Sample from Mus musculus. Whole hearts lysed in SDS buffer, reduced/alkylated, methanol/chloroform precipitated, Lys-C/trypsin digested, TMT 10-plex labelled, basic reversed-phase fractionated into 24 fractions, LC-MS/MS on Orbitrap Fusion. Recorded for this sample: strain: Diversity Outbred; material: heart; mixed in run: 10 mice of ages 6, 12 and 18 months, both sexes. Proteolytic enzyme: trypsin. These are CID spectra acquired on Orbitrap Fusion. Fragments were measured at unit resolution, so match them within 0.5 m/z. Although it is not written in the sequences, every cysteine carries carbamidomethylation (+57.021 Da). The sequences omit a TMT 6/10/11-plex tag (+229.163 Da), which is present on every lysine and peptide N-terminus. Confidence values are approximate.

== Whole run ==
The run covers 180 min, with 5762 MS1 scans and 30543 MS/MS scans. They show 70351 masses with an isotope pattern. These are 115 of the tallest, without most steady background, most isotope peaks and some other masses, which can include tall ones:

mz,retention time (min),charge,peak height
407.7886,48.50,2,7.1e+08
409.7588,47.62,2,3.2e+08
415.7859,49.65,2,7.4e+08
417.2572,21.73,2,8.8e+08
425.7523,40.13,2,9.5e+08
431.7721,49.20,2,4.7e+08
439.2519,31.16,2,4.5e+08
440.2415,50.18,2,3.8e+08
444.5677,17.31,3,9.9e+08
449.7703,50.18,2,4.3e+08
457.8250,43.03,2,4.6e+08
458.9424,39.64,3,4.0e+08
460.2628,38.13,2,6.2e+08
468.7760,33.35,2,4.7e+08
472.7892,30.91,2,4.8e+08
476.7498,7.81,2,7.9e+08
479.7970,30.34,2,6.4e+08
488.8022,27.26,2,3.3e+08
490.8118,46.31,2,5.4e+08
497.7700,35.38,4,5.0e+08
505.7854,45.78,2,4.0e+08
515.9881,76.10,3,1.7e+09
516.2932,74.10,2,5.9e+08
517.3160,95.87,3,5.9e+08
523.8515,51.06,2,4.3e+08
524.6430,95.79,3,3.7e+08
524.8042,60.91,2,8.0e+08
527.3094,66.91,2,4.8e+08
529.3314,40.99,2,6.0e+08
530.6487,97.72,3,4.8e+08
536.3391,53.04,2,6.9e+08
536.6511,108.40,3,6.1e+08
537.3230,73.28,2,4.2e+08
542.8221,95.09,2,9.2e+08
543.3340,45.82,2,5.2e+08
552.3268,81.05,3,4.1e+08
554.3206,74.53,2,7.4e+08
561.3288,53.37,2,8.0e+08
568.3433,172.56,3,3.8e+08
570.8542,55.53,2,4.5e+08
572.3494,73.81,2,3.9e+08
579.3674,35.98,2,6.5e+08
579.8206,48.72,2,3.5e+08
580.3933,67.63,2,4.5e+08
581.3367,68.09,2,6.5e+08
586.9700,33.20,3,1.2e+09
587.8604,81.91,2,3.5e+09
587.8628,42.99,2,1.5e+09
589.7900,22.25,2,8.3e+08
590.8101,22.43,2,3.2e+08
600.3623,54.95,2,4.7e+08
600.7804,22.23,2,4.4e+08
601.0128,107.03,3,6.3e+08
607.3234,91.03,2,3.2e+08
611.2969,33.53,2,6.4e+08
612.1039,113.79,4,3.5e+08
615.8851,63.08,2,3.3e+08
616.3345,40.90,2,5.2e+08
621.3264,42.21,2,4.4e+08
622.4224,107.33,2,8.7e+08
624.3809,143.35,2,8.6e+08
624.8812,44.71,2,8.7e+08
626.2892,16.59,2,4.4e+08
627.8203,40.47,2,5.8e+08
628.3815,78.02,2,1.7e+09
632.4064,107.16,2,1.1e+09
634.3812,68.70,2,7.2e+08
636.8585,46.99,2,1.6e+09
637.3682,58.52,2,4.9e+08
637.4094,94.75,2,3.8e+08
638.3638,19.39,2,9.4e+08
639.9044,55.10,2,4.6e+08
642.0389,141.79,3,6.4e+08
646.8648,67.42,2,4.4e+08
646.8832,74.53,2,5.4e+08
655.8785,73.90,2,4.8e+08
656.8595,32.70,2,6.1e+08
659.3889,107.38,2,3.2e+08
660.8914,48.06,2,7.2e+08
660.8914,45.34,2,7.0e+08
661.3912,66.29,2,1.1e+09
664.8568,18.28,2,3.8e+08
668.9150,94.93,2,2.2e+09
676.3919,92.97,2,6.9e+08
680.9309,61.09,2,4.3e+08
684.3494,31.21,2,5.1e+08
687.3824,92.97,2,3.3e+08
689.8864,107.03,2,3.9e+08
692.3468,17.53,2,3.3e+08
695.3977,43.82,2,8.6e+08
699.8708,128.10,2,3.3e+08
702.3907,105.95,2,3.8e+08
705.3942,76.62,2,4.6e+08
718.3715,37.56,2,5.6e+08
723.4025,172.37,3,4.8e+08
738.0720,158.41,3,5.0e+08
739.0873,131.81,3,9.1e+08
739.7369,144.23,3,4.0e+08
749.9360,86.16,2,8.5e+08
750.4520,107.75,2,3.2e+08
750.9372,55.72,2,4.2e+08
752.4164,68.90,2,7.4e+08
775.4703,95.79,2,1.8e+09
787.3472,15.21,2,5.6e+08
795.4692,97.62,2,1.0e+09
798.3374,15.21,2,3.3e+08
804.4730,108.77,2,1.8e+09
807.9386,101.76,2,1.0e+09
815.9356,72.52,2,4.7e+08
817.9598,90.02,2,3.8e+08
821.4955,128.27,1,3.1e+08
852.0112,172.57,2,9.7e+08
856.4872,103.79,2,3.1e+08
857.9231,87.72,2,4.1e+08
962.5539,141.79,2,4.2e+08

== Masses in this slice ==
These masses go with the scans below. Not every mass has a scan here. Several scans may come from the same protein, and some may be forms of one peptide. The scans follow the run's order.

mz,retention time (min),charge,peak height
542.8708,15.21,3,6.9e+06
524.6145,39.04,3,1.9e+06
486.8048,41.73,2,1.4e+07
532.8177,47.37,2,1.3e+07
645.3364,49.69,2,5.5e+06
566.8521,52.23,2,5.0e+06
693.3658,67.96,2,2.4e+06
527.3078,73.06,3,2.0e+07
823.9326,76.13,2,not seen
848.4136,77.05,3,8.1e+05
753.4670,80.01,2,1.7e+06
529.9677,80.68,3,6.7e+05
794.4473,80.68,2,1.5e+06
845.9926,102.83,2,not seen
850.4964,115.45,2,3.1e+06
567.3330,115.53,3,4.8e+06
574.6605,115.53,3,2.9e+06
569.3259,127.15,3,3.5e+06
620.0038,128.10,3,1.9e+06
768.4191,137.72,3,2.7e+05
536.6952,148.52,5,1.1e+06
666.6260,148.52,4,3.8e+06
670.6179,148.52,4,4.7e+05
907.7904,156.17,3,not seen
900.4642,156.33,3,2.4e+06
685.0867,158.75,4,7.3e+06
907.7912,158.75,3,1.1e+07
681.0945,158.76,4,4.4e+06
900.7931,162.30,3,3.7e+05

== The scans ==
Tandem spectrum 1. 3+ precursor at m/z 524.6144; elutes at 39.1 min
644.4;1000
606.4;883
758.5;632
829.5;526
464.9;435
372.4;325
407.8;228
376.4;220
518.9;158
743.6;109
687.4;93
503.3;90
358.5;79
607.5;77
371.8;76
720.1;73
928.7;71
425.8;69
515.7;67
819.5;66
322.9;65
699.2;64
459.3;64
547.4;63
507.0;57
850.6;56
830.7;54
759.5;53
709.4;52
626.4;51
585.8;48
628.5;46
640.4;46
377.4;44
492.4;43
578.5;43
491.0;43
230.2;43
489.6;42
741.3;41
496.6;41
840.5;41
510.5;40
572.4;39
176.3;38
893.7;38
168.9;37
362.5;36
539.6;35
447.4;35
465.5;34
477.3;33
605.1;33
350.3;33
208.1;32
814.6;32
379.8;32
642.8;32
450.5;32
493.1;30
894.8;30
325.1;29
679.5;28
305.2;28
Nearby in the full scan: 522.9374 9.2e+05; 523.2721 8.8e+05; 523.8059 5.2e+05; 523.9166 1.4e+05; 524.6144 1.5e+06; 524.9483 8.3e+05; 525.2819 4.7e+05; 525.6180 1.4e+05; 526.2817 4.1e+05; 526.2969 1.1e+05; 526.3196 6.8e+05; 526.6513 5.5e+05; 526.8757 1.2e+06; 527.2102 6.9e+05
Call: TGAFHANPCVLR
How sure: 99%
From: LIM domain only 7 (Lmo7, F6VG99)
Peak annotations: 379.8 y6^2+ | 407.8 b6^2+ | 459.3 b3 | 464.9 b7^2+ | 518.9 p-H2O^3+ | 547.4 y4 | 606.4 b4 | 607.5 b4 iso1 | 626.4 y5-H2O | 644.4 y5 | 743.6 b5 | 758.5 y6 | 759.5 y6 iso1 | 814.6 b6 | 829.5 y7 | 830.7 y7 iso1 | 928.7 b7

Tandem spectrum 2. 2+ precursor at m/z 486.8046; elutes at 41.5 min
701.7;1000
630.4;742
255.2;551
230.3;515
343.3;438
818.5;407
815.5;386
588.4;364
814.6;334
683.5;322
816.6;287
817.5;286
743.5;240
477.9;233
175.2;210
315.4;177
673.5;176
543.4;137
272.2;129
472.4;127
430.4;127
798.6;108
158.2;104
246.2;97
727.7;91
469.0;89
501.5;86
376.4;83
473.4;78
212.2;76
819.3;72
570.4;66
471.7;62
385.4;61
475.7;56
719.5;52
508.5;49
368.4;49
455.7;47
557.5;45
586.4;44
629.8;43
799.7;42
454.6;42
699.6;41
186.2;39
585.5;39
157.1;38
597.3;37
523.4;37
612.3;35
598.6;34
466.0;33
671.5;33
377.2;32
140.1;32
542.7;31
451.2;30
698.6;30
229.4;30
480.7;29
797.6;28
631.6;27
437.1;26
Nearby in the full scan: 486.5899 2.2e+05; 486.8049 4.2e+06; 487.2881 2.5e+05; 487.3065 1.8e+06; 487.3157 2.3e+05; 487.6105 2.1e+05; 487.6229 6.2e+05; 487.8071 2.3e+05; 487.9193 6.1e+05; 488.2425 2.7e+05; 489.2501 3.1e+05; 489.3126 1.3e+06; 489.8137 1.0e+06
Call: ISASLPR
How sure: 99%
From: LIM domain only 7 (Lmo7, F6VG99)
Peak annotations: 157.1 y1-H2O | 158.2 y1-NH3 | 175.2 y1 | 255.2 y2-NH3 | 272.2 y2 | 315.4 a1 | 343.3 b1 | 368.4 y3-NH3 | 385.4 y3 | 430.4 b2 | 472.4 y4 | 477.9 p-H2O^2+ | 501.5 b3 | 543.4 y5 | 570.4 b4-H2O | 588.4 b4 | 612.3 y6-H2O | 630.4 y6 | 631.6 y6 iso1 | 673.5 a5 | 683.5 b5-H2O | 798.6 b6 | 799.7 b6 iso1

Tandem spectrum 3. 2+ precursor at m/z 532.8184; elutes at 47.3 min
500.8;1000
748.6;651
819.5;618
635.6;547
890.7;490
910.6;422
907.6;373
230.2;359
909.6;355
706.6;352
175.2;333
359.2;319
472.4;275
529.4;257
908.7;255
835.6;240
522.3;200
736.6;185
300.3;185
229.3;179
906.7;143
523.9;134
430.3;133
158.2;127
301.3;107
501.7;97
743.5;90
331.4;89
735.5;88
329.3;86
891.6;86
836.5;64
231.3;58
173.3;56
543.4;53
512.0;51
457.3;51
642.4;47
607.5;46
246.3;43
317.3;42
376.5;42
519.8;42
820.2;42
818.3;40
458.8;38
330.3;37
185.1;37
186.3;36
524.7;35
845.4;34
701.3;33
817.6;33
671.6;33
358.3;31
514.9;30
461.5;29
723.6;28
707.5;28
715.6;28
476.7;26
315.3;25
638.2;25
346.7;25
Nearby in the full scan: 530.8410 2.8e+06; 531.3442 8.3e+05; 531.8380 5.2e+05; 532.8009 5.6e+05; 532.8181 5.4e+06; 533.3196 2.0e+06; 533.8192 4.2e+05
Call: EYLLAAR
How sure: 99%
From: ADAMTS-like 5 (Adamtsl5, D3Z689)
Peak annotations: 158.2 y1-NH3 | 175.2 y1 | 229.3 y2-NH3 | 246.3 y2 | 300.3 y3-NH3 | 317.3 y3 | 331.4 a1 | 359.2 b1 | 430.3 y4 | 522.3 b2 | 523.9 p-H2O^2+ | 543.4 y5 | 607.5 a3 | 635.6 b3 | 706.6 y6 | 707.5 y6 iso1 | 748.6 b4 | 819.5 b5 | 890.7 b6 | 891.6 b6 iso1

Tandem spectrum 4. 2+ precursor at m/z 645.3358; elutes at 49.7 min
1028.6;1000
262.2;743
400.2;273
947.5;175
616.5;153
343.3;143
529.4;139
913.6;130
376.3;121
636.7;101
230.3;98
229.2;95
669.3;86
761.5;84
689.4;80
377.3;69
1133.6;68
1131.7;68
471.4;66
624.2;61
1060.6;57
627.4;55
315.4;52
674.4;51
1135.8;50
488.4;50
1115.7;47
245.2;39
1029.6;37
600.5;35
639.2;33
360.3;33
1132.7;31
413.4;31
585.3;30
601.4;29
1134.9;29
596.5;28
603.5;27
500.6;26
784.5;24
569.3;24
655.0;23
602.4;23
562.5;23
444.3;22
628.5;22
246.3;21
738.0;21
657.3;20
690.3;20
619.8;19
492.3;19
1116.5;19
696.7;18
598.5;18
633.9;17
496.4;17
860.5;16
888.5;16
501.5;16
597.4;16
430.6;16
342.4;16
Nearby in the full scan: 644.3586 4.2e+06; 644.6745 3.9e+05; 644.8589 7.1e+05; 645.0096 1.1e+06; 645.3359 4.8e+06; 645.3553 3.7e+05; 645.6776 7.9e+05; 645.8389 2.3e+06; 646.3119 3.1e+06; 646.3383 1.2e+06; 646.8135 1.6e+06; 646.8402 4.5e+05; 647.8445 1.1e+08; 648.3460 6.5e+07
Call: LWSPAEDSR
How sure: 99%
From: ADAMTS-like 5 (Adamtsl5, D3Z689)
Peak annotations: 245.2 y2-NH3 | 262.2 y2 | 315.4 a1 | 343.3 b1 | 360.3 y3-NH3 | 488.4 y4-H2O | 529.4 b2 | 598.5 b3-H2O | 616.5 b3 | 636.7 p-H2O^2+ | 674.4 y6 | 761.5 y7 | 784.5 b5 | 913.6 b6 | 947.5 y8 | 1028.6 b7 | 1029.6 b7 iso1 | 1115.7 b8

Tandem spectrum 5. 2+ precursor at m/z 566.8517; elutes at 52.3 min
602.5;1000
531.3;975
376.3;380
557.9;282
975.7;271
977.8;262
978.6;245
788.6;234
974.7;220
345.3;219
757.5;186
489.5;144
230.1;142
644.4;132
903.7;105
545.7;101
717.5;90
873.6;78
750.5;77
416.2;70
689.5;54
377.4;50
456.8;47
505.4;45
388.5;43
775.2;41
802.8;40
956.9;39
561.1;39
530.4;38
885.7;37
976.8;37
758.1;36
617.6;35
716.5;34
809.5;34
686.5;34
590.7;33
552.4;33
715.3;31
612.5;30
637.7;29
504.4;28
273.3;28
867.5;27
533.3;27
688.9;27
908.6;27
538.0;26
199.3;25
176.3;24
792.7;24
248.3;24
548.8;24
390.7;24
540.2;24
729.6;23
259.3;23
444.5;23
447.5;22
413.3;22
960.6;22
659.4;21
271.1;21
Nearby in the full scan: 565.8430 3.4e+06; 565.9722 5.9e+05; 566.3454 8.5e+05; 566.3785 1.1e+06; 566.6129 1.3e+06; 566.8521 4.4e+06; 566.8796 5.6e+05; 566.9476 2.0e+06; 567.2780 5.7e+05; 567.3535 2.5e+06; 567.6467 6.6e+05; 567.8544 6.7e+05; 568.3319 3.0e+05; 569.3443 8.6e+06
Call: no reliable match

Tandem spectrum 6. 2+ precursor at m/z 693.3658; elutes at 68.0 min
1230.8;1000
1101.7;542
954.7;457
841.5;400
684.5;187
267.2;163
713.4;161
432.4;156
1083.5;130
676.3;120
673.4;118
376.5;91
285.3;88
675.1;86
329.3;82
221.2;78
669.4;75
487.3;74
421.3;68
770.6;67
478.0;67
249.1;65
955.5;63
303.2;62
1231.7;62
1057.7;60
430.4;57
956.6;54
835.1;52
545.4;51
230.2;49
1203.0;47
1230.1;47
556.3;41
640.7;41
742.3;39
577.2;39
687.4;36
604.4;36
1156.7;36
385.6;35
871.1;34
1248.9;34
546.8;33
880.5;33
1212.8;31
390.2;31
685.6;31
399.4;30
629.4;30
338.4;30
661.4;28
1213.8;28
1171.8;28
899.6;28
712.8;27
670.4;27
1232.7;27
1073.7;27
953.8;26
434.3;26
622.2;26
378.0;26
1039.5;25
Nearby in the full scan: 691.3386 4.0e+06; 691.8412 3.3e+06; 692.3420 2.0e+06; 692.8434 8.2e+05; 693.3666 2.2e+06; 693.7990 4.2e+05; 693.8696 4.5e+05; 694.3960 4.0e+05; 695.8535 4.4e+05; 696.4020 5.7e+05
Call: VTGPEGALFEH
How sure: 99%
From: Gamma-sarcoglycan (Sgcg, P82348)
Peak annotations: 267.2 y2-H2O | 285.3 y2 | 329.3 b1 | 430.4 b2 | 432.4 y3 | 487.3 b3 | 545.4 y4 | 556.3 a4 | 673.4 y6 | 684.5 p-H2O^2+ | 713.4 b5 | 770.6 b6 | 841.5 b7 | 899.6 y8 | 954.7 b8 | 955.5 b8 iso1 | 1039.5 y10-H2O | 1057.7 y10 | 1073.7 a9 | 1083.5 b9-H2O | 1101.7 b9 | 1212.8 b10-H2O | 1213.8 b10-H2O iso1 | 1230.8 b10 | 1231.7 b10 iso1

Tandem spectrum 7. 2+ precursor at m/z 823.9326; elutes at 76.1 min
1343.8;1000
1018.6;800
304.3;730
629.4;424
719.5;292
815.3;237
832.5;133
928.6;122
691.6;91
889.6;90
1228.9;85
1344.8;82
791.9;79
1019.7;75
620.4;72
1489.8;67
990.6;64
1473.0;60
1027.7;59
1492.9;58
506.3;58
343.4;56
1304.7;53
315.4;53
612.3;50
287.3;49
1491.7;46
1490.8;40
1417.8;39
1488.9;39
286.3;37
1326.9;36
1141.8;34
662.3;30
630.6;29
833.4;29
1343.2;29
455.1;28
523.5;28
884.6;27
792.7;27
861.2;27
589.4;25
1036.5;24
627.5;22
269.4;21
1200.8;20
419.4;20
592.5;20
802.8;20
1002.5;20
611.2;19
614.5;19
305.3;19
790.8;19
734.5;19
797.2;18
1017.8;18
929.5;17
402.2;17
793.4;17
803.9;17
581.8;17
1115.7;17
Call: IM[Dioxidation]NVIGEPIDER
How sure: 90%
From: ATP synthase F(1) complex catalytic subunit beta, mitochondrial (Atp5f1b, P56480)
Peak annotations: 286.3 y2-H2O | 287.3 y2-NH3 | 304.3 y2 | 315.4 a1 | 343.4 b1 | 402.2 y3-NH3 | 419.4 y3 | 506.3 b2 | 592.5 a3 | 620.4 b3 | 629.4 y5 | 630.6 y5 iso1 | 691.6 a4 | 719.5 b4 | 815.3 p-H2O^2+ | 832.5 b5 | 833.4 b5 iso1 | 889.6 b6 | 928.6 y8 | 929.5 y8 iso1 | 990.6 a7 | 1018.6 b7 | 1019.7 b7 iso1 | 1027.7 y9 | 1115.7 b8 | 1141.8 y10 | 1200.8 a9 | 1228.9 b9 | 1304.7 y11 | 1326.9 b10-NH3 | 1343.8 b10 | 1344.8 b10 iso1

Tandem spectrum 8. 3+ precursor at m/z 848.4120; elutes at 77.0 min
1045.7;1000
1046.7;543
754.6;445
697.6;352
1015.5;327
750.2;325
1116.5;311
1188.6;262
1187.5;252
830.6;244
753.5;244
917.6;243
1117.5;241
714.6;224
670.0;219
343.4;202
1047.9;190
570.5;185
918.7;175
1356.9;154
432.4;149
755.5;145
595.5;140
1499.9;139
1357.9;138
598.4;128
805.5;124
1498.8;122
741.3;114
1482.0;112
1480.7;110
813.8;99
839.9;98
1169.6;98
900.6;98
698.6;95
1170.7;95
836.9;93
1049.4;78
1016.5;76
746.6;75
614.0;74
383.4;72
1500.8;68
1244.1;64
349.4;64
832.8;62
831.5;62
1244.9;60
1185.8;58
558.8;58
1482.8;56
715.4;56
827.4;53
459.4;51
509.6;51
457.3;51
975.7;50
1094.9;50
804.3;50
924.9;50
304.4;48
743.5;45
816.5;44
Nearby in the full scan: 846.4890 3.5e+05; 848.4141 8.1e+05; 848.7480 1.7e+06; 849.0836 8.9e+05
Call: IPSAVGYQPTLATDM[Oxidation]GTM[Dioxidation]QER
How sure: 85%
Alternatives: something else 15%
From: ATP synthase F(1) complex catalytic subunit beta, mitochondrial (Atp5f1b, P56480)
Peak annotations: 304.4 y2 | 343.4 b1 | 432.4 y3 | 558.8 y9^2+ | 570.5 a4 | 595.5 y4 | 598.4 b4 | 670.0 b11-H2O^2+ | 697.6 b5 | 698.6 b5 iso1 | 714.6 b12^2+ | 750.2 y13^2+ | 753.5 y6 | 754.6 b6 | 755.5 b6 iso1 | 813.8 y14^2+ or b14-H2O^2+ | 900.6 y7 or b7-NH3 | 917.6 b7 | 918.7 b7 iso1 | 1015.5 y8 | 1016.5 y8 iso1 | 1045.7 b8 | 1046.7 b8 iso1 | 1116.5 y9 | 1117.5 y9 iso1 | 1169.6 y10-H2O | 1187.5 y10 | 1356.9 b11 | 1357.9 b11 iso1 | 1480.7 y13-H2O | 1498.8 y13 | 1499.9 y13 iso1

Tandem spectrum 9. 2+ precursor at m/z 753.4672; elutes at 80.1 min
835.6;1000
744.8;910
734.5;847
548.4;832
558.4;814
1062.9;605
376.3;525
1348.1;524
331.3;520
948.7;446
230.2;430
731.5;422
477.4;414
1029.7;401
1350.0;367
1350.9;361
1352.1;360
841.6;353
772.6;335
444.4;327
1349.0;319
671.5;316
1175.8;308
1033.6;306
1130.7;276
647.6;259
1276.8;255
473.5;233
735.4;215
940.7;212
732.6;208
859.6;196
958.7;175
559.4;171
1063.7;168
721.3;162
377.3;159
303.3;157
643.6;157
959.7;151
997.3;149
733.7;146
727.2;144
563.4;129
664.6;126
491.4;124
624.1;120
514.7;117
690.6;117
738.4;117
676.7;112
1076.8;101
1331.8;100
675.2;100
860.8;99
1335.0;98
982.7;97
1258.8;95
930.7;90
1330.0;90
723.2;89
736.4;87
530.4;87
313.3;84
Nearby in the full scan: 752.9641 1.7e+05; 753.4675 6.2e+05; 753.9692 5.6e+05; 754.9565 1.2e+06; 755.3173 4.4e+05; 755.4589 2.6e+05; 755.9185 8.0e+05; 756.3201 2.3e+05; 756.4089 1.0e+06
Call: TLNLTSVATK
How sure: 99%
From: LIM domain only 7 (Lmo7, F6VG99)
Peak annotations: 303.3 a1 | 331.3 b1 | 376.3 y1 | 377.3 y1 iso1 | 444.4 b2 | 477.4 y2 | 530.4 a3 or y3-H2O | 548.4 y3 | 558.4 b3 | 559.4 b3 iso1 | 643.6 a4 | 647.6 y4 | 671.5 b4 | 734.5 y5 | 735.4 y5 iso1 | 744.8 p-H2O^2+ | 772.6 b5 | 835.6 y6 | 841.6 b6-H2O | 859.6 b6 | 930.7 y7-H2O or a7 | 940.7 b7-H2O | 948.7 y7 | 958.7 b7 | 1029.7 b8 | 1062.9 y8 | 1063.7 y8 iso1 | 1130.7 b9 | 1175.8 y9

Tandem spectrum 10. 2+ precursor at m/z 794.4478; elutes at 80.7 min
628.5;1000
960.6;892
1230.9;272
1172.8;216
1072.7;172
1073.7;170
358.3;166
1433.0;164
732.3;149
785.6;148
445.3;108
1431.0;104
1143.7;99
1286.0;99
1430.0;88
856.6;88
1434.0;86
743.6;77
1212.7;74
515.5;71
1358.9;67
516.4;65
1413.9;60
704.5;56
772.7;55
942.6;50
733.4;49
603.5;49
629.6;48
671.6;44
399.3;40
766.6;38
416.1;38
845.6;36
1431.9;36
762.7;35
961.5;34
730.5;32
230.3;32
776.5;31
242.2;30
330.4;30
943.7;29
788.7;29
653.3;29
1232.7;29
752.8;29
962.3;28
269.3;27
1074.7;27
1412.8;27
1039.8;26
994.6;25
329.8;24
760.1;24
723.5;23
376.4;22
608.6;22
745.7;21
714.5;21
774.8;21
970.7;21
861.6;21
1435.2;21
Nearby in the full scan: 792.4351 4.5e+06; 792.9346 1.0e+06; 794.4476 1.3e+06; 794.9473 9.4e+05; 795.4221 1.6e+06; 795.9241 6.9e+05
Call: QSASELDLVLQR
How sure: 99%
From: Vesicle transport protein USE1 (Use1, Q9CQ56)
Peak annotations: 330.4 a1 | 358.3 b1 | 399.3 y3-NH3 | 445.3 b2 | 515.5 y4 | 516.4 b3 | 603.5 b4 | 628.5 y5 | 629.6 y5 iso1 | 704.5 a5 | 714.5 b5-H2O | 732.3 b5 | 733.4 b5 iso1 | 743.6 y6 | 785.6 p-H2O^2+ | 845.6 b6 | 856.6 y7 | 942.6 b7-H2O | 960.6 b7 | 961.5 b7 iso1 | 1072.7 y9 | 1073.7 b8 | 1074.7 b8 iso1 | 1143.7 y10 | 1172.8 b9 | 1212.7 y11-H2O | 1230.9 y11 | 1286.0 b10 | 1413.9 b11

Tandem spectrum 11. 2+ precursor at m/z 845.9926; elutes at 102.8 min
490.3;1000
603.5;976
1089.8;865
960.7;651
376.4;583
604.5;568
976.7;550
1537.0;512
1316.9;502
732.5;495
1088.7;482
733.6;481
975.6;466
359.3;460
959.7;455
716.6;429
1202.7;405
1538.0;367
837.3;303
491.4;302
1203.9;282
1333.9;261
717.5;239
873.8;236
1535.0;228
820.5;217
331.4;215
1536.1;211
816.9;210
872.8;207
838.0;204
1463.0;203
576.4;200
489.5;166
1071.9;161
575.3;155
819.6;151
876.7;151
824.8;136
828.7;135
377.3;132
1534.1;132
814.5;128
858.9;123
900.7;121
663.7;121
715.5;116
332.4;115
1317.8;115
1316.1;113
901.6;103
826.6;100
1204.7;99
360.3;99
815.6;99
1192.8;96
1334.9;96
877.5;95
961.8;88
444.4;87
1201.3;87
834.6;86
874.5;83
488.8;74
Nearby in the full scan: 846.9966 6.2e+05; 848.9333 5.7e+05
Call: EMIESGVINLK
How sure: 99%
From: ATP synthase F(1) complex catalytic subunit beta, mitochondrial (Atp5f1b, P56480)
Peak annotations: 331.4 a1 | 359.3 b1 | 360.3 b1 iso1 | 376.4 y1 | 377.3 y1 iso1 | 489.5 y2 | 490.3 b2 | 491.4 b2 iso1 | 575.3 a3 | 603.5 b3 or y3 | 716.6 y4 | 717.5 y4 iso1 | 732.5 b4 | 819.6 b5 | 837.3 p-H2O^2+ | 872.8 y6 | 876.7 b6 | 877.5 b6 iso1 | 959.7 y7 | 975.6 b7 | 1088.7 y8 or b8 | 1202.7 b9 | 1203.9 b9 iso1

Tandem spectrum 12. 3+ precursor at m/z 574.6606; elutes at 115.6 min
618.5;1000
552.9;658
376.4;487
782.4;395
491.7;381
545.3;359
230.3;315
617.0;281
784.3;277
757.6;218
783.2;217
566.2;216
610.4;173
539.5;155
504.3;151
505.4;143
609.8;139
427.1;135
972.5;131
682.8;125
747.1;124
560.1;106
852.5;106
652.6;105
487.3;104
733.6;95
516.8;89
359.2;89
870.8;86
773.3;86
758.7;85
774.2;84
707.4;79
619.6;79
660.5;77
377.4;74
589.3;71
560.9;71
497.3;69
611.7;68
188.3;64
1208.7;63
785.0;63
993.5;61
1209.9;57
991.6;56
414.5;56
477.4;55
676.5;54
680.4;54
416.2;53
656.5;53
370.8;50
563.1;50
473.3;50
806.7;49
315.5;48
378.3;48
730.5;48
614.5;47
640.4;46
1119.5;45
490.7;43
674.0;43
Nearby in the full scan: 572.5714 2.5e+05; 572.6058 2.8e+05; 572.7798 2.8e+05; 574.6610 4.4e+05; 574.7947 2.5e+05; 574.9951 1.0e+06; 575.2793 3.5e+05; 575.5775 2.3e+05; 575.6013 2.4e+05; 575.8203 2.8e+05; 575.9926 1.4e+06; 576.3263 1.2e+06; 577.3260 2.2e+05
Call: EGELVLPDLEK + a sodium ion in place of a proton (+21.982 Da) (site open)
How sure: 90%
From: LIM domain only 7 (Lmo7, F6VG99)
Peak annotations: 359.2 b1 | 376.4 y1 | 377.4 y1 iso1 | 427.1 y5^2+ or b6-H2O^2+ | 487.3 y2-H2O | 505.4 y2 | 545.3 b3 | 552.9 b8^2+ | 609.8 b9^2+ | 618.5 y3 | 619.6 y3 iso1 | 640.4 b4-H2O | 682.8 y10^2+ | 757.6 b5 | 758.7 b5 iso1 | 852.5 y5

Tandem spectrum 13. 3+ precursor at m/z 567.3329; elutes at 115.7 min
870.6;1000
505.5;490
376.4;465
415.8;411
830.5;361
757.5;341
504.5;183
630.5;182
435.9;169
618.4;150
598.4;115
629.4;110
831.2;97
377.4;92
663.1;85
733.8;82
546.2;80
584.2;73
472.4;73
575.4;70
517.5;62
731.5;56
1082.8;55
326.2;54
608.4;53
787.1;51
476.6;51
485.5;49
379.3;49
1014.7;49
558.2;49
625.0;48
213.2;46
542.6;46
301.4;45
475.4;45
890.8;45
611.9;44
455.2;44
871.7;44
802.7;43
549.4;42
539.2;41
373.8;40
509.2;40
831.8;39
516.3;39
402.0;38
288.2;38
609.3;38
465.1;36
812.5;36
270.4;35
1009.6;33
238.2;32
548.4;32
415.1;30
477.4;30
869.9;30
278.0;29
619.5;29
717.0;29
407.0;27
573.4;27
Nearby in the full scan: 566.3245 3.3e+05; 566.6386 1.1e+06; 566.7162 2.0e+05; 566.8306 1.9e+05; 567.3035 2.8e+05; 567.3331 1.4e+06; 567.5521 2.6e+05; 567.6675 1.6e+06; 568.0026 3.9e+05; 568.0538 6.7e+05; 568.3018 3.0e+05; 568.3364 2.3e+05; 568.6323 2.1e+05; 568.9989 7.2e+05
Compared with scan 12, the neutral mass is about 21.98 Da lighter. Shared peaks include that scan's b5, y1, y2 and y3. Moved by the same mass, divided by the ion's charge: scan 12's b9^2+ to 598.4, y5 to 830.5.
Call: EGELVLPDLEK
How sure: 99%
From: LIM domain only 7 (Lmo7, F6VG99)
Peak annotations: 376.4 y1 | 377.4 y1 iso1 | 379.3 b5^2+ | 415.8 y5^2+ | 435.9 b6^2+ | 472.4 y6^2+ | 505.5 y2 | 598.4 b9^2+ | 618.4 y3 | 619.5 y3 iso1 | 630.5 a4 | 757.5 b5 | 830.5 y5 | 870.6 b6 | 871.7 b6 iso1 | 1082.8 b8

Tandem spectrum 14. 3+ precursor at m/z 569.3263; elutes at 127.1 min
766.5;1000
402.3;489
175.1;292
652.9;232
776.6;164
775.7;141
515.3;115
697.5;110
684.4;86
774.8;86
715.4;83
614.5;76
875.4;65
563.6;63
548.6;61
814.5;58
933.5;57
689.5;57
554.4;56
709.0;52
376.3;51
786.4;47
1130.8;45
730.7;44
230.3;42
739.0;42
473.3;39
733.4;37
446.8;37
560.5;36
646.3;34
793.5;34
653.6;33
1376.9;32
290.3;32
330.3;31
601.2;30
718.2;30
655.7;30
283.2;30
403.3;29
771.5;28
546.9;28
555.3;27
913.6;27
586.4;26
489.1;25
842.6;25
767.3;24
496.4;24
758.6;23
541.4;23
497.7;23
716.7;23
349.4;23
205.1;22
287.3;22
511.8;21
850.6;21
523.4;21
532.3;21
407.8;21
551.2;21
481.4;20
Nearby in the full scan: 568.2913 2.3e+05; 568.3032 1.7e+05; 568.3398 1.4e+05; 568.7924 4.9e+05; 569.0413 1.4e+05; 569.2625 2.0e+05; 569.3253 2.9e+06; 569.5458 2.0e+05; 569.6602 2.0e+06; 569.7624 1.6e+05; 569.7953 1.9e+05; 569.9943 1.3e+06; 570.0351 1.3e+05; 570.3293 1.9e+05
Call: no confident match

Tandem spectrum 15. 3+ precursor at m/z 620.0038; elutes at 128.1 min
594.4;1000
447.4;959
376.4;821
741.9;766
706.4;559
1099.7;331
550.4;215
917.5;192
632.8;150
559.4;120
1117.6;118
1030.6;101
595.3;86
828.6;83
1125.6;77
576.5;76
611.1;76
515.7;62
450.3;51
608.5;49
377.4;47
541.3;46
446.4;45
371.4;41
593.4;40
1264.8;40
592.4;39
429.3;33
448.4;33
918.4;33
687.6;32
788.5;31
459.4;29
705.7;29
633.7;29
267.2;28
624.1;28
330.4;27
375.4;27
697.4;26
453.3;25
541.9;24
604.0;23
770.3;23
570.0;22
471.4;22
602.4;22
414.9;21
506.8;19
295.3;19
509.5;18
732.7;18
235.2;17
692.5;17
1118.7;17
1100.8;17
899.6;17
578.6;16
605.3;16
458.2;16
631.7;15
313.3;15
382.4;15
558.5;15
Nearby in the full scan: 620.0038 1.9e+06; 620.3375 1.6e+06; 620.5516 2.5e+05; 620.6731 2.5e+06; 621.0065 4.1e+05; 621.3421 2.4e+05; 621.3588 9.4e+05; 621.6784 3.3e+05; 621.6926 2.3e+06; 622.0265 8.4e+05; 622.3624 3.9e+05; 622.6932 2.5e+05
Call: LDNN[Deamidated]TELSFFAK
How sure: 55%
Alternatives: LDN[Deamidated]NTELSFFAK 45%
From: Isocitrate dehydrogenase [NADP] cytoplasmic (Idh1, O88844)
Peak annotations (first sequence): 371.4 y4^2+ | 376.4 y1 | 377.4 y1 iso1 | 414.9 y5^2+ | 429.3 y2-H2O | 447.4 y2 | 448.4 y2 iso1 | 450.3 b6-H2O^2+ | 459.4 b6^2+ | 471.4 y6^2+ | 550.4 b8-H2O^2+ | 559.4 b8^2+ | 576.5 y3-H2O | 594.4 y3 | 595.3 y3 iso1 | 632.8 b9^2+ | 687.6 b4 | 697.4 b10-H2O^2+ | 706.4 b10^2+ | 741.9 b11^2+ | 788.5 b5 | 828.6 y5 | 917.5 b6 | 918.4 b6 iso1 | 1030.6 b7 | 1099.7 b8-H2O | 1100.8 b8-H2O iso1 | 1117.6 b8 | 1118.7 b8 iso1 | 1264.8 b9

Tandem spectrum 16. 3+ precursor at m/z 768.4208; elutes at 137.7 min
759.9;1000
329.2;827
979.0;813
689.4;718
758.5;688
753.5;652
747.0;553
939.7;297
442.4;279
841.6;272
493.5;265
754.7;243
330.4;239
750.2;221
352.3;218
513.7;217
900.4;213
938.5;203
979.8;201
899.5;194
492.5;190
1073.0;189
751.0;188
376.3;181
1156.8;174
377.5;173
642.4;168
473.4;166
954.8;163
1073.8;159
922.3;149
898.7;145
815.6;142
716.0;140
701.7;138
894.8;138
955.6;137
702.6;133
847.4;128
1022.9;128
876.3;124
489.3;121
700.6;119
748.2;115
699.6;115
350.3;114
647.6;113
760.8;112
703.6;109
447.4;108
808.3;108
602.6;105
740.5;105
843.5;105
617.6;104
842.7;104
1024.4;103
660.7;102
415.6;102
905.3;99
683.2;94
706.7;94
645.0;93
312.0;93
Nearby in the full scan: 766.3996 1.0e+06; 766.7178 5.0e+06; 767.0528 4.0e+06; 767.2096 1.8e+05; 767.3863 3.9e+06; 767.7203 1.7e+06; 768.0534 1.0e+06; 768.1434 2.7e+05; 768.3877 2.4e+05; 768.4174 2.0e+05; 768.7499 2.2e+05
Call: ISIVESCFGAAGQPLTIPGR as its M+1 isotope
How sure: 45%
Alternatives: something else 55%
From: Pleckstrin homology domain-containing family F member 2 (Plekhf2, Q91WB4), if the peptide is right
Peak annotations: 329.2 y3 | 442.4 y4 | 642.4 b4 | 647.6 b10^2+ | 683.2 b11^2+ | 753.5 y7 | 754.7 y7 iso1 | 938.5 y9

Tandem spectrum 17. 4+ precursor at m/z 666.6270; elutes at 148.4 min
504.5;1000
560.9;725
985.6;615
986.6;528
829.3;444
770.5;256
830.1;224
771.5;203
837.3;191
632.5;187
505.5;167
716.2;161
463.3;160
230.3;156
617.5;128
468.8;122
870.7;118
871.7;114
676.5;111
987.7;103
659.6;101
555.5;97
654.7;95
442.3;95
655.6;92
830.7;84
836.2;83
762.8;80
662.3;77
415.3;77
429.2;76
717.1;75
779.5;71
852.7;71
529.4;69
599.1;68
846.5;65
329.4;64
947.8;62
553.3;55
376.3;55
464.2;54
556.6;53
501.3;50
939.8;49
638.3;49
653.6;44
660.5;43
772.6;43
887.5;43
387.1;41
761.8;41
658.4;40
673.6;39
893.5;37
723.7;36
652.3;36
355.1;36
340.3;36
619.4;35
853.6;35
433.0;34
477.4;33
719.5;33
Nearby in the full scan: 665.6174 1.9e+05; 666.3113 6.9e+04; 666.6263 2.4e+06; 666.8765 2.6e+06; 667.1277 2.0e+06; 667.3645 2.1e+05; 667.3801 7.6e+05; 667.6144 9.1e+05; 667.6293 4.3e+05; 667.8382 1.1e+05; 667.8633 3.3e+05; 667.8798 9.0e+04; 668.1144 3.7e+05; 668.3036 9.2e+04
Call: VLIVSEDPELPYMRPPLSK with a sodium ion in place of a proton (+21.982 Da); the site is not settled
How sure: 90%
From: Apoptosis-inducing factor 1, mitochondrial (Aifm1, Q9Z0X1)
Peak annotations: 329.4 b1 | 376.3 y1 | 442.3 b2 | 463.3 y2 | 464.2 y2 iso1 | 504.5 b7^2+ | 555.5 b3 | 617.5 b9^2+ | 654.7 b4 | 659.6 y9^2+ | 673.6 y4 | 716.2 y10^2+ | 770.5 y5 | 829.3 y12^2+ | 870.7 b6

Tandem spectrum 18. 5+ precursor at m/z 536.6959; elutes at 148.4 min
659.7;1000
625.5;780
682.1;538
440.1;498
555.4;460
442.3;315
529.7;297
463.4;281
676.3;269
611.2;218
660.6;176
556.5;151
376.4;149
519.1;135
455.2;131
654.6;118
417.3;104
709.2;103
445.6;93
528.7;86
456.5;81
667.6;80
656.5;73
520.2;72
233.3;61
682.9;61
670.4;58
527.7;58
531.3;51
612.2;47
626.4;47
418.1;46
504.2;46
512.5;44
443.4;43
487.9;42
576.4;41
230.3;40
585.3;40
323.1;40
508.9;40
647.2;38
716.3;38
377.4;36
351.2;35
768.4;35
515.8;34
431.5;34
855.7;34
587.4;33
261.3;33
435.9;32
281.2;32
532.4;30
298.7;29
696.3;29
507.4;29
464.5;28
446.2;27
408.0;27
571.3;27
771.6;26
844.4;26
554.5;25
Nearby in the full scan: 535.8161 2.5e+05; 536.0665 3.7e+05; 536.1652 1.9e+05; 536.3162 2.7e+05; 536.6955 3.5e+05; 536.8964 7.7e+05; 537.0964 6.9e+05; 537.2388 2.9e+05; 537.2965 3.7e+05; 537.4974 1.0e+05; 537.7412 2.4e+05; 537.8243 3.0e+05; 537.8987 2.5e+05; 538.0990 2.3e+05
Relative to scan 17, the neutral mass is about 15.96 Da heavier. Recurring here: scan 17's b2, b3, b4, y1, y2 and y9^2+. Shifted by that mass, divided by the ion's charge: that scan's b9^2+ to 625.5.
Call: VLIVSEDPELPYMRPPLSK and a calcium ion in place of two protons (+37.947 Da), position not fixed by the fragments
How sure: 90%
From: Apoptosis-inducing factor 1, mitochondrial (Aifm1, Q9Z0X1)
Peak annotations: 376.4 y1 | 377.4 y1 iso1 | 440.1 y9^3+ | 442.3 b2 | 443.4 b2 iso1 | 463.4 y2 | 464.5 y2 iso1 | 529.7 y7^2+ | 555.4 b3 | 556.5 b3 iso1 | 576.4 y3 | 611.2 y8^2+ | 625.5 b9^2+ | 654.6 b4 | 656.5 y4-NH3 | 659.7 y9^2+ | 676.3 y15^3+ | 682.1 b10^2+ | 709.2 y16^3+

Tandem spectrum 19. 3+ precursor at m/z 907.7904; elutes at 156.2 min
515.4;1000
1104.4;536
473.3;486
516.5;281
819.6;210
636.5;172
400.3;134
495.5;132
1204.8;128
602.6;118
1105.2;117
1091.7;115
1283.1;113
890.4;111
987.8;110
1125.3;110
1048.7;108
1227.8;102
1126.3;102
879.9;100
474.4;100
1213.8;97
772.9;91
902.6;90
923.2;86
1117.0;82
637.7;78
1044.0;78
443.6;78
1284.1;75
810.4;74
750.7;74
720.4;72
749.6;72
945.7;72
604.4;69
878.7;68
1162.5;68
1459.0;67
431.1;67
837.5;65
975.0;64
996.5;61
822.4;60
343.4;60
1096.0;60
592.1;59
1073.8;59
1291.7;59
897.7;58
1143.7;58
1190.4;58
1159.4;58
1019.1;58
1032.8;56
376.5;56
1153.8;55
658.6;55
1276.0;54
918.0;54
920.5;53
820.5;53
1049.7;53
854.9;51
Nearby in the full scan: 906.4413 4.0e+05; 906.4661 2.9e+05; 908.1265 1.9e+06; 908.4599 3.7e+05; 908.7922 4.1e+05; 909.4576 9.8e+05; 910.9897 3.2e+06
Call: LGDGLFLQCCEEVAELYPK and a sodium ion in place of a proton (+21.982 Da), position not fixed by the fragments
How sure: 90%
From: Isocitrate dehydrogenase [NAD] subunit, mitochondrial (Idh3b, Q91VA7)
Peak annotations: 343.4 b1 | 376.5 y1 | 400.3 b2 | 473.3 y2 | 474.4 y2 iso1 | 515.4 b3 | 516.5 b3 iso1 | 636.5 y3 | 637.7 y3 iso1 | 749.6 y4 | 772.9 b11^2+ | 837.5 b12^2+ | 879.9 y12-H2O^2+ | 1019.1 y14^2+ | 1048.7 y7 | 1049.7 y7 iso1 | 1073.8 b8 | 1104.4 y16^2+ | 1125.3 b17^2+ | 1190.4 y18^2+

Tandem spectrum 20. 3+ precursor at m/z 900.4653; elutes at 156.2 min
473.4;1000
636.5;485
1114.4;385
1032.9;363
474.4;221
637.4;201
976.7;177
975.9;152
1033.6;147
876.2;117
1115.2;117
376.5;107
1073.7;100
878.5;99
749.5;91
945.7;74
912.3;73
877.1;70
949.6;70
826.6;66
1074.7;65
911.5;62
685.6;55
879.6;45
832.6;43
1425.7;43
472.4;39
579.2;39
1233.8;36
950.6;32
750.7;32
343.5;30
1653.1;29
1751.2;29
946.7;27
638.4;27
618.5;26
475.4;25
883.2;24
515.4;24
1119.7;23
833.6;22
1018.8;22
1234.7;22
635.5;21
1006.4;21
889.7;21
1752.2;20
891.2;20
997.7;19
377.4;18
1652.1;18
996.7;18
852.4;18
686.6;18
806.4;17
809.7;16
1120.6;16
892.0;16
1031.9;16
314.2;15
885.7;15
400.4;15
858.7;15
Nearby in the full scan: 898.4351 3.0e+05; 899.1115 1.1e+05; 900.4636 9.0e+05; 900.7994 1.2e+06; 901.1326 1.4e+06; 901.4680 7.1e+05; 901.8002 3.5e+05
Against scan 19, this peptide measures about 21.98 Da lighter. The peaks in common include scan 19's b2, b3, b8, y1, y2, y3 and y4. Shifted by that mass, divided by the ion's charge: that scan's b12^2+ to 826.6, b17^2+ to 1114.4.
Call: LGDGLFLQCCEEVAELYPK
How sure: 99%
From: Isocitrate dehydrogenase [NAD] subunit, mitochondrial (Idh3b, Q91VA7)
Peak annotations: 376.5 y1 | 377.4 y1 iso1 | 400.4 b2 | 473.4 y2 | 474.4 y2 iso1 | 515.4 b3 | 618.5 y3-H2O | 636.5 y3 | 637.4 y3 iso1 | 685.6 b5 | 686.6 b5 iso1 | 749.5 y4 | 750.7 y4 iso1 | 826.6 b12^2+ | 832.6 b6 | 833.6 b6 iso1 | 876.2 b13^2+ | 911.5 b14^2+ | 945.7 b7 | 946.7 b7 iso1 | 949.6 y6 | 950.6 y6 iso1 | 975.9 b15^2+ | 1032.9 b16^2+ | 1073.7 b8 | 1074.7 b8 iso1 | 1114.4 b17^2+ | 1233.8 b9 | 1234.7 b9 iso1

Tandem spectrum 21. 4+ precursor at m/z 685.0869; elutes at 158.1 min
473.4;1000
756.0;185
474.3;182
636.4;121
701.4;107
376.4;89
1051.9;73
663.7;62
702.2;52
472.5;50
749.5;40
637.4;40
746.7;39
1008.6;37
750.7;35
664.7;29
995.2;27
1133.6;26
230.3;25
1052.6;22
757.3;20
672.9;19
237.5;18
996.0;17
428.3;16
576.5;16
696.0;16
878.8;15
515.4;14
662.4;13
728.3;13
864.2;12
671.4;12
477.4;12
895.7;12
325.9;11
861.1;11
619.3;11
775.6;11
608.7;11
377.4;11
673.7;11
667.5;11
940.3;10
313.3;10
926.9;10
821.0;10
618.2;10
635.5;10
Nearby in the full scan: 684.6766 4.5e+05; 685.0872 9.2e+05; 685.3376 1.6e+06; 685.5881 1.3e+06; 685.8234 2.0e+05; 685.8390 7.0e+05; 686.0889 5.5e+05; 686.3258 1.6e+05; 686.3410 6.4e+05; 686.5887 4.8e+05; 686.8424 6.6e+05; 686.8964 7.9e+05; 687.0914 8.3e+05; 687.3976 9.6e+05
Call: LGDGLFLQCCEEVAELYPK with a calcium ion in place of two protons (+37.947 Da) (unlocalised)
How sure: 40%
Alternatives: something else 60%
From: Isocitrate dehydrogenase [NAD] subunit, mitochondrial (Idh3b, Q91VA7), if the peptide is right
Peak annotations: 376.4 y1 | 377.4 y1 iso1 | 473.4 y2 | 474.3 y2 iso1 | 636.4 y3 | 637.4 y3 iso1 | 749.5 y4 | 995.2 b15^2+ | 1051.9 b16^2+

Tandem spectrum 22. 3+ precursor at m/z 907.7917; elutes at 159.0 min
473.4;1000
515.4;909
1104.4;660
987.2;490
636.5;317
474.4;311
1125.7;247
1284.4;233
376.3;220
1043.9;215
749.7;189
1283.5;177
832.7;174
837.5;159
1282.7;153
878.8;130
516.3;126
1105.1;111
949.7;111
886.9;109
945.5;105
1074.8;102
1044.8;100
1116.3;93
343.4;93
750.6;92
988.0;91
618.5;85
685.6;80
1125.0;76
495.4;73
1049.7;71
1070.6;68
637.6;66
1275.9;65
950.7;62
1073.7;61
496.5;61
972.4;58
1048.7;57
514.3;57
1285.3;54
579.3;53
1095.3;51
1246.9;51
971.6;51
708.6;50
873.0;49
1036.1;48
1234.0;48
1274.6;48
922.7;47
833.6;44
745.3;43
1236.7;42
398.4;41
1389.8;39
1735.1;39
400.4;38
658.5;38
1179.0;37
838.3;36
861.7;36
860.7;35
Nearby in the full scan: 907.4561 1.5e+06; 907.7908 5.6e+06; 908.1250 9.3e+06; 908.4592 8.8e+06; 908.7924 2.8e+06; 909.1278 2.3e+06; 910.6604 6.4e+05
The same precursor as scan 19, but 3 min later. A modification may sit on another residue here, which would move the fragments between the two sites. The peaks in common include that scan's b8, b12^2+, y1, y2, y3, y4, y7 and y16^2+.
Call: LGDGLFLQCCEEVAELYPK + a sodium ion in place of a proton (+21.982 Da) (site open)
How sure: 90%
From: Isocitrate dehydrogenase [NAD] subunit, mitochondrial (Idh3b, Q91VA7)
Peak annotations: 343.4 b1 | 376.3 y1 | 400.4 b2 | 473.4 y2 | 474.4 y2 iso1 | 515.4 b3 | 516.3 b3 iso1 | 618.5 y3-H2O | 636.5 y3 | 637.6 y3 iso1 | 685.6 b5 | 745.3 y10^2+ | 749.7 y4 | 750.6 y4 iso1 | 832.7 b6 | 833.6 b6 iso1 | 837.5 b12^2+ | 860.7 y5-H2O | 878.8 y5 or b13-NH3^2+ | 886.9 b13^2+ | 922.7 b14^2+ | 945.5 y13^2+ | 949.7 y6 | 950.7 y6 iso1 | 987.2 b15^2+ | 1043.9 b16^2+ | 1048.7 y7 | 1073.7 b8 | 1095.3 y16-H2O^2+ | 1104.4 y16^2+ | 1116.3 b17-H2O^2+

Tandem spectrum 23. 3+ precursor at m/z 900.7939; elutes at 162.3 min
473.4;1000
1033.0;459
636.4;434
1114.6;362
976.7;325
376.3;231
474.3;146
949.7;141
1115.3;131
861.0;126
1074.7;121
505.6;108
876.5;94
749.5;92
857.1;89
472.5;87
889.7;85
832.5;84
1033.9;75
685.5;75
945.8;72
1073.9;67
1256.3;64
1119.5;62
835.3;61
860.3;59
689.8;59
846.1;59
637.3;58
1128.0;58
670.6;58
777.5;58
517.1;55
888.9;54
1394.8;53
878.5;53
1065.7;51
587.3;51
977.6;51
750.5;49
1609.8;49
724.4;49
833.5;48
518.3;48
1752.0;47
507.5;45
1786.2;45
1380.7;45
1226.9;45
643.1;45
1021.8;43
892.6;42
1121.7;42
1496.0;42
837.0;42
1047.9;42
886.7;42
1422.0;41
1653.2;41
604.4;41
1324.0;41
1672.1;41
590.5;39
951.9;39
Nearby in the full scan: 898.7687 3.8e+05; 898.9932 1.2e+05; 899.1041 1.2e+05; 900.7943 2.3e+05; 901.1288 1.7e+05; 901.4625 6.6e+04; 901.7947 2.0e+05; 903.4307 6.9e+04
Against scan 20, the neutral mass is about 0.99 Da heavier. Recurring here: scan 20's b13^2+, b16^2+, b17^2+, y1, y2, y3, y4 and y6.
Call: LGDGLFLQ[Deamidated]CCEEVAELYPK
How sure: 98%
From: Isocitrate dehydrogenase [NAD] subunit, mitochondrial (Idh3b, Q91VA7)
Peak annotations: 376.3 y1 | 473.4 y2 | 474.3 y2 iso1 | 636.4 y3 | 637.3 y3 iso1 | 685.5 b5 | 749.5 y4 | 750.5 y4 iso1 | 832.5 b6 | 833.5 b6 iso1 | 876.5 b13^2+ | 945.8 b7 | 949.7 y6 | 976.7 b15^2+ | 1033.0 b16^2+ | 1074.7 b8 | 1114.6 b17^2+ | 1394.8 b10 | 1609.8 y11-NH3 | 1752.0 b13

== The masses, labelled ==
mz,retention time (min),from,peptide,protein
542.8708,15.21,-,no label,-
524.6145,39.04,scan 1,TGAFHANPCVLR,Lmo7
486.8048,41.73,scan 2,ISASLPR,Lmo7
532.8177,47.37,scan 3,EYLLAAR,Adamtsl5
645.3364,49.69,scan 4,LWSPAEDSR,Adamtsl5
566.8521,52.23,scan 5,no label,-
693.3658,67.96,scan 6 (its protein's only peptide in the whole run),VTGPEGALFEH,Sgcg (rests on one peptide)
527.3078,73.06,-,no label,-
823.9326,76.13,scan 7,IM[Dioxidation]NVIGEPIDER,Atp5f1b
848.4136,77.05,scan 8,IPSAVGYQPTLATDM[Oxidation]GTM[Dioxidation]QER,Atp5f1b
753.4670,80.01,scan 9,TLNLTSVATK,Lmo7
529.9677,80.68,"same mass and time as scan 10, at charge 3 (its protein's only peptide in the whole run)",QSASELDLVLQR,Use1 (rests on one peptide)
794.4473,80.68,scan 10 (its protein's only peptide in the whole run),QSASELDLVLQR,Use1 (rests on one peptide)
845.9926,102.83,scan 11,EMIESGVINLK,Atp5f1b
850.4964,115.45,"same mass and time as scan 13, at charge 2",EGELVLPDLEK,Lmo7
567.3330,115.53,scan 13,EGELVLPDLEK,Lmo7
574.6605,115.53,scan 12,EGELVLPDLEK with a sodium ion in place of a proton (+21.982 Da) (unlocalised),Lmo7
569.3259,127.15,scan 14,no label,-
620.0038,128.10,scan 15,LDNN[Deamidated]TELSFFAK (site uncertain),Idh1
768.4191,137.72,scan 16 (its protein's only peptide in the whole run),ISIVESCFGAAGQPLTIPGR as its M+1 isotope (only a guess),"Plekhf2, if the peptide is right (rests on one peptide)"
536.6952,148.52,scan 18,"VLIVSEDPELPYMRPPLSK and a calcium ion in place of two protons (+37.947 Da), position not fixed by the fragments",Aifm1
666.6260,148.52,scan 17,"VLIVSEDPELPYMRPPLSK, carrying a sodium ion in place of a proton (+21.982 Da) at an undetermined site",Aifm1
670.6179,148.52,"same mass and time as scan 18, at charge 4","VLIVSEDPELPYMRPPLSK plus a calcium ion in place of two protons (+37.947 Da), site not determined",Aifm1
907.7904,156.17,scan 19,"LGDGLFLQCCEEVAELYPK, carrying a sodium ion in place of a proton (+21.982 Da) at an undetermined site",Idh3b
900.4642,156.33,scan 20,LGDGLFLQCCEEVAELYPK,Idh3b
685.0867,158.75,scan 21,"LGDGLFLQCCEEVAELYPK and a calcium ion in place of two protons (+37.947 Da), position not fixed by the fragments (only a guess)","Idh3b, if the peptide is right"
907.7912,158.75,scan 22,"LGDGLFLQCCEEVAELYPK plus a sodium ion in place of a proton (+21.982 Da), site not determined",Idh3b
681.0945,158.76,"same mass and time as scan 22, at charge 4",LGDGLFLQCCEEVAELYPK with a sodium ion in place of a proton (+21.982 Da); the site is not settled,Idh3b
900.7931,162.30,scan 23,LGDGLFLQ[Deamidated]CCEEVAELYPK,Idh3b

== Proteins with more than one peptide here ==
- Scans 1, 2, 9, 12 and 13: 4 peptides of LIM domain only 7 (Lmo7, F6VG99). These scans cover residues 346-357, 382-392, 765-771 and 1015-1024 of its 1604 residues.
- Scans 3 and 4: 2 peptides of ADAMTS-like 5 (Adamtsl5, D3Z689). These scans cover residues 439-445 and 467-475 of its 485 residues.
- Scans 7, 8 and 11: 3 peptides of ATP synthase F(1) complex catalytic subunit beta, mitochondrial (Atp5f1b, P56480). These scans cover residues 144-155, 249-259 and 325-345 of its 529 residues.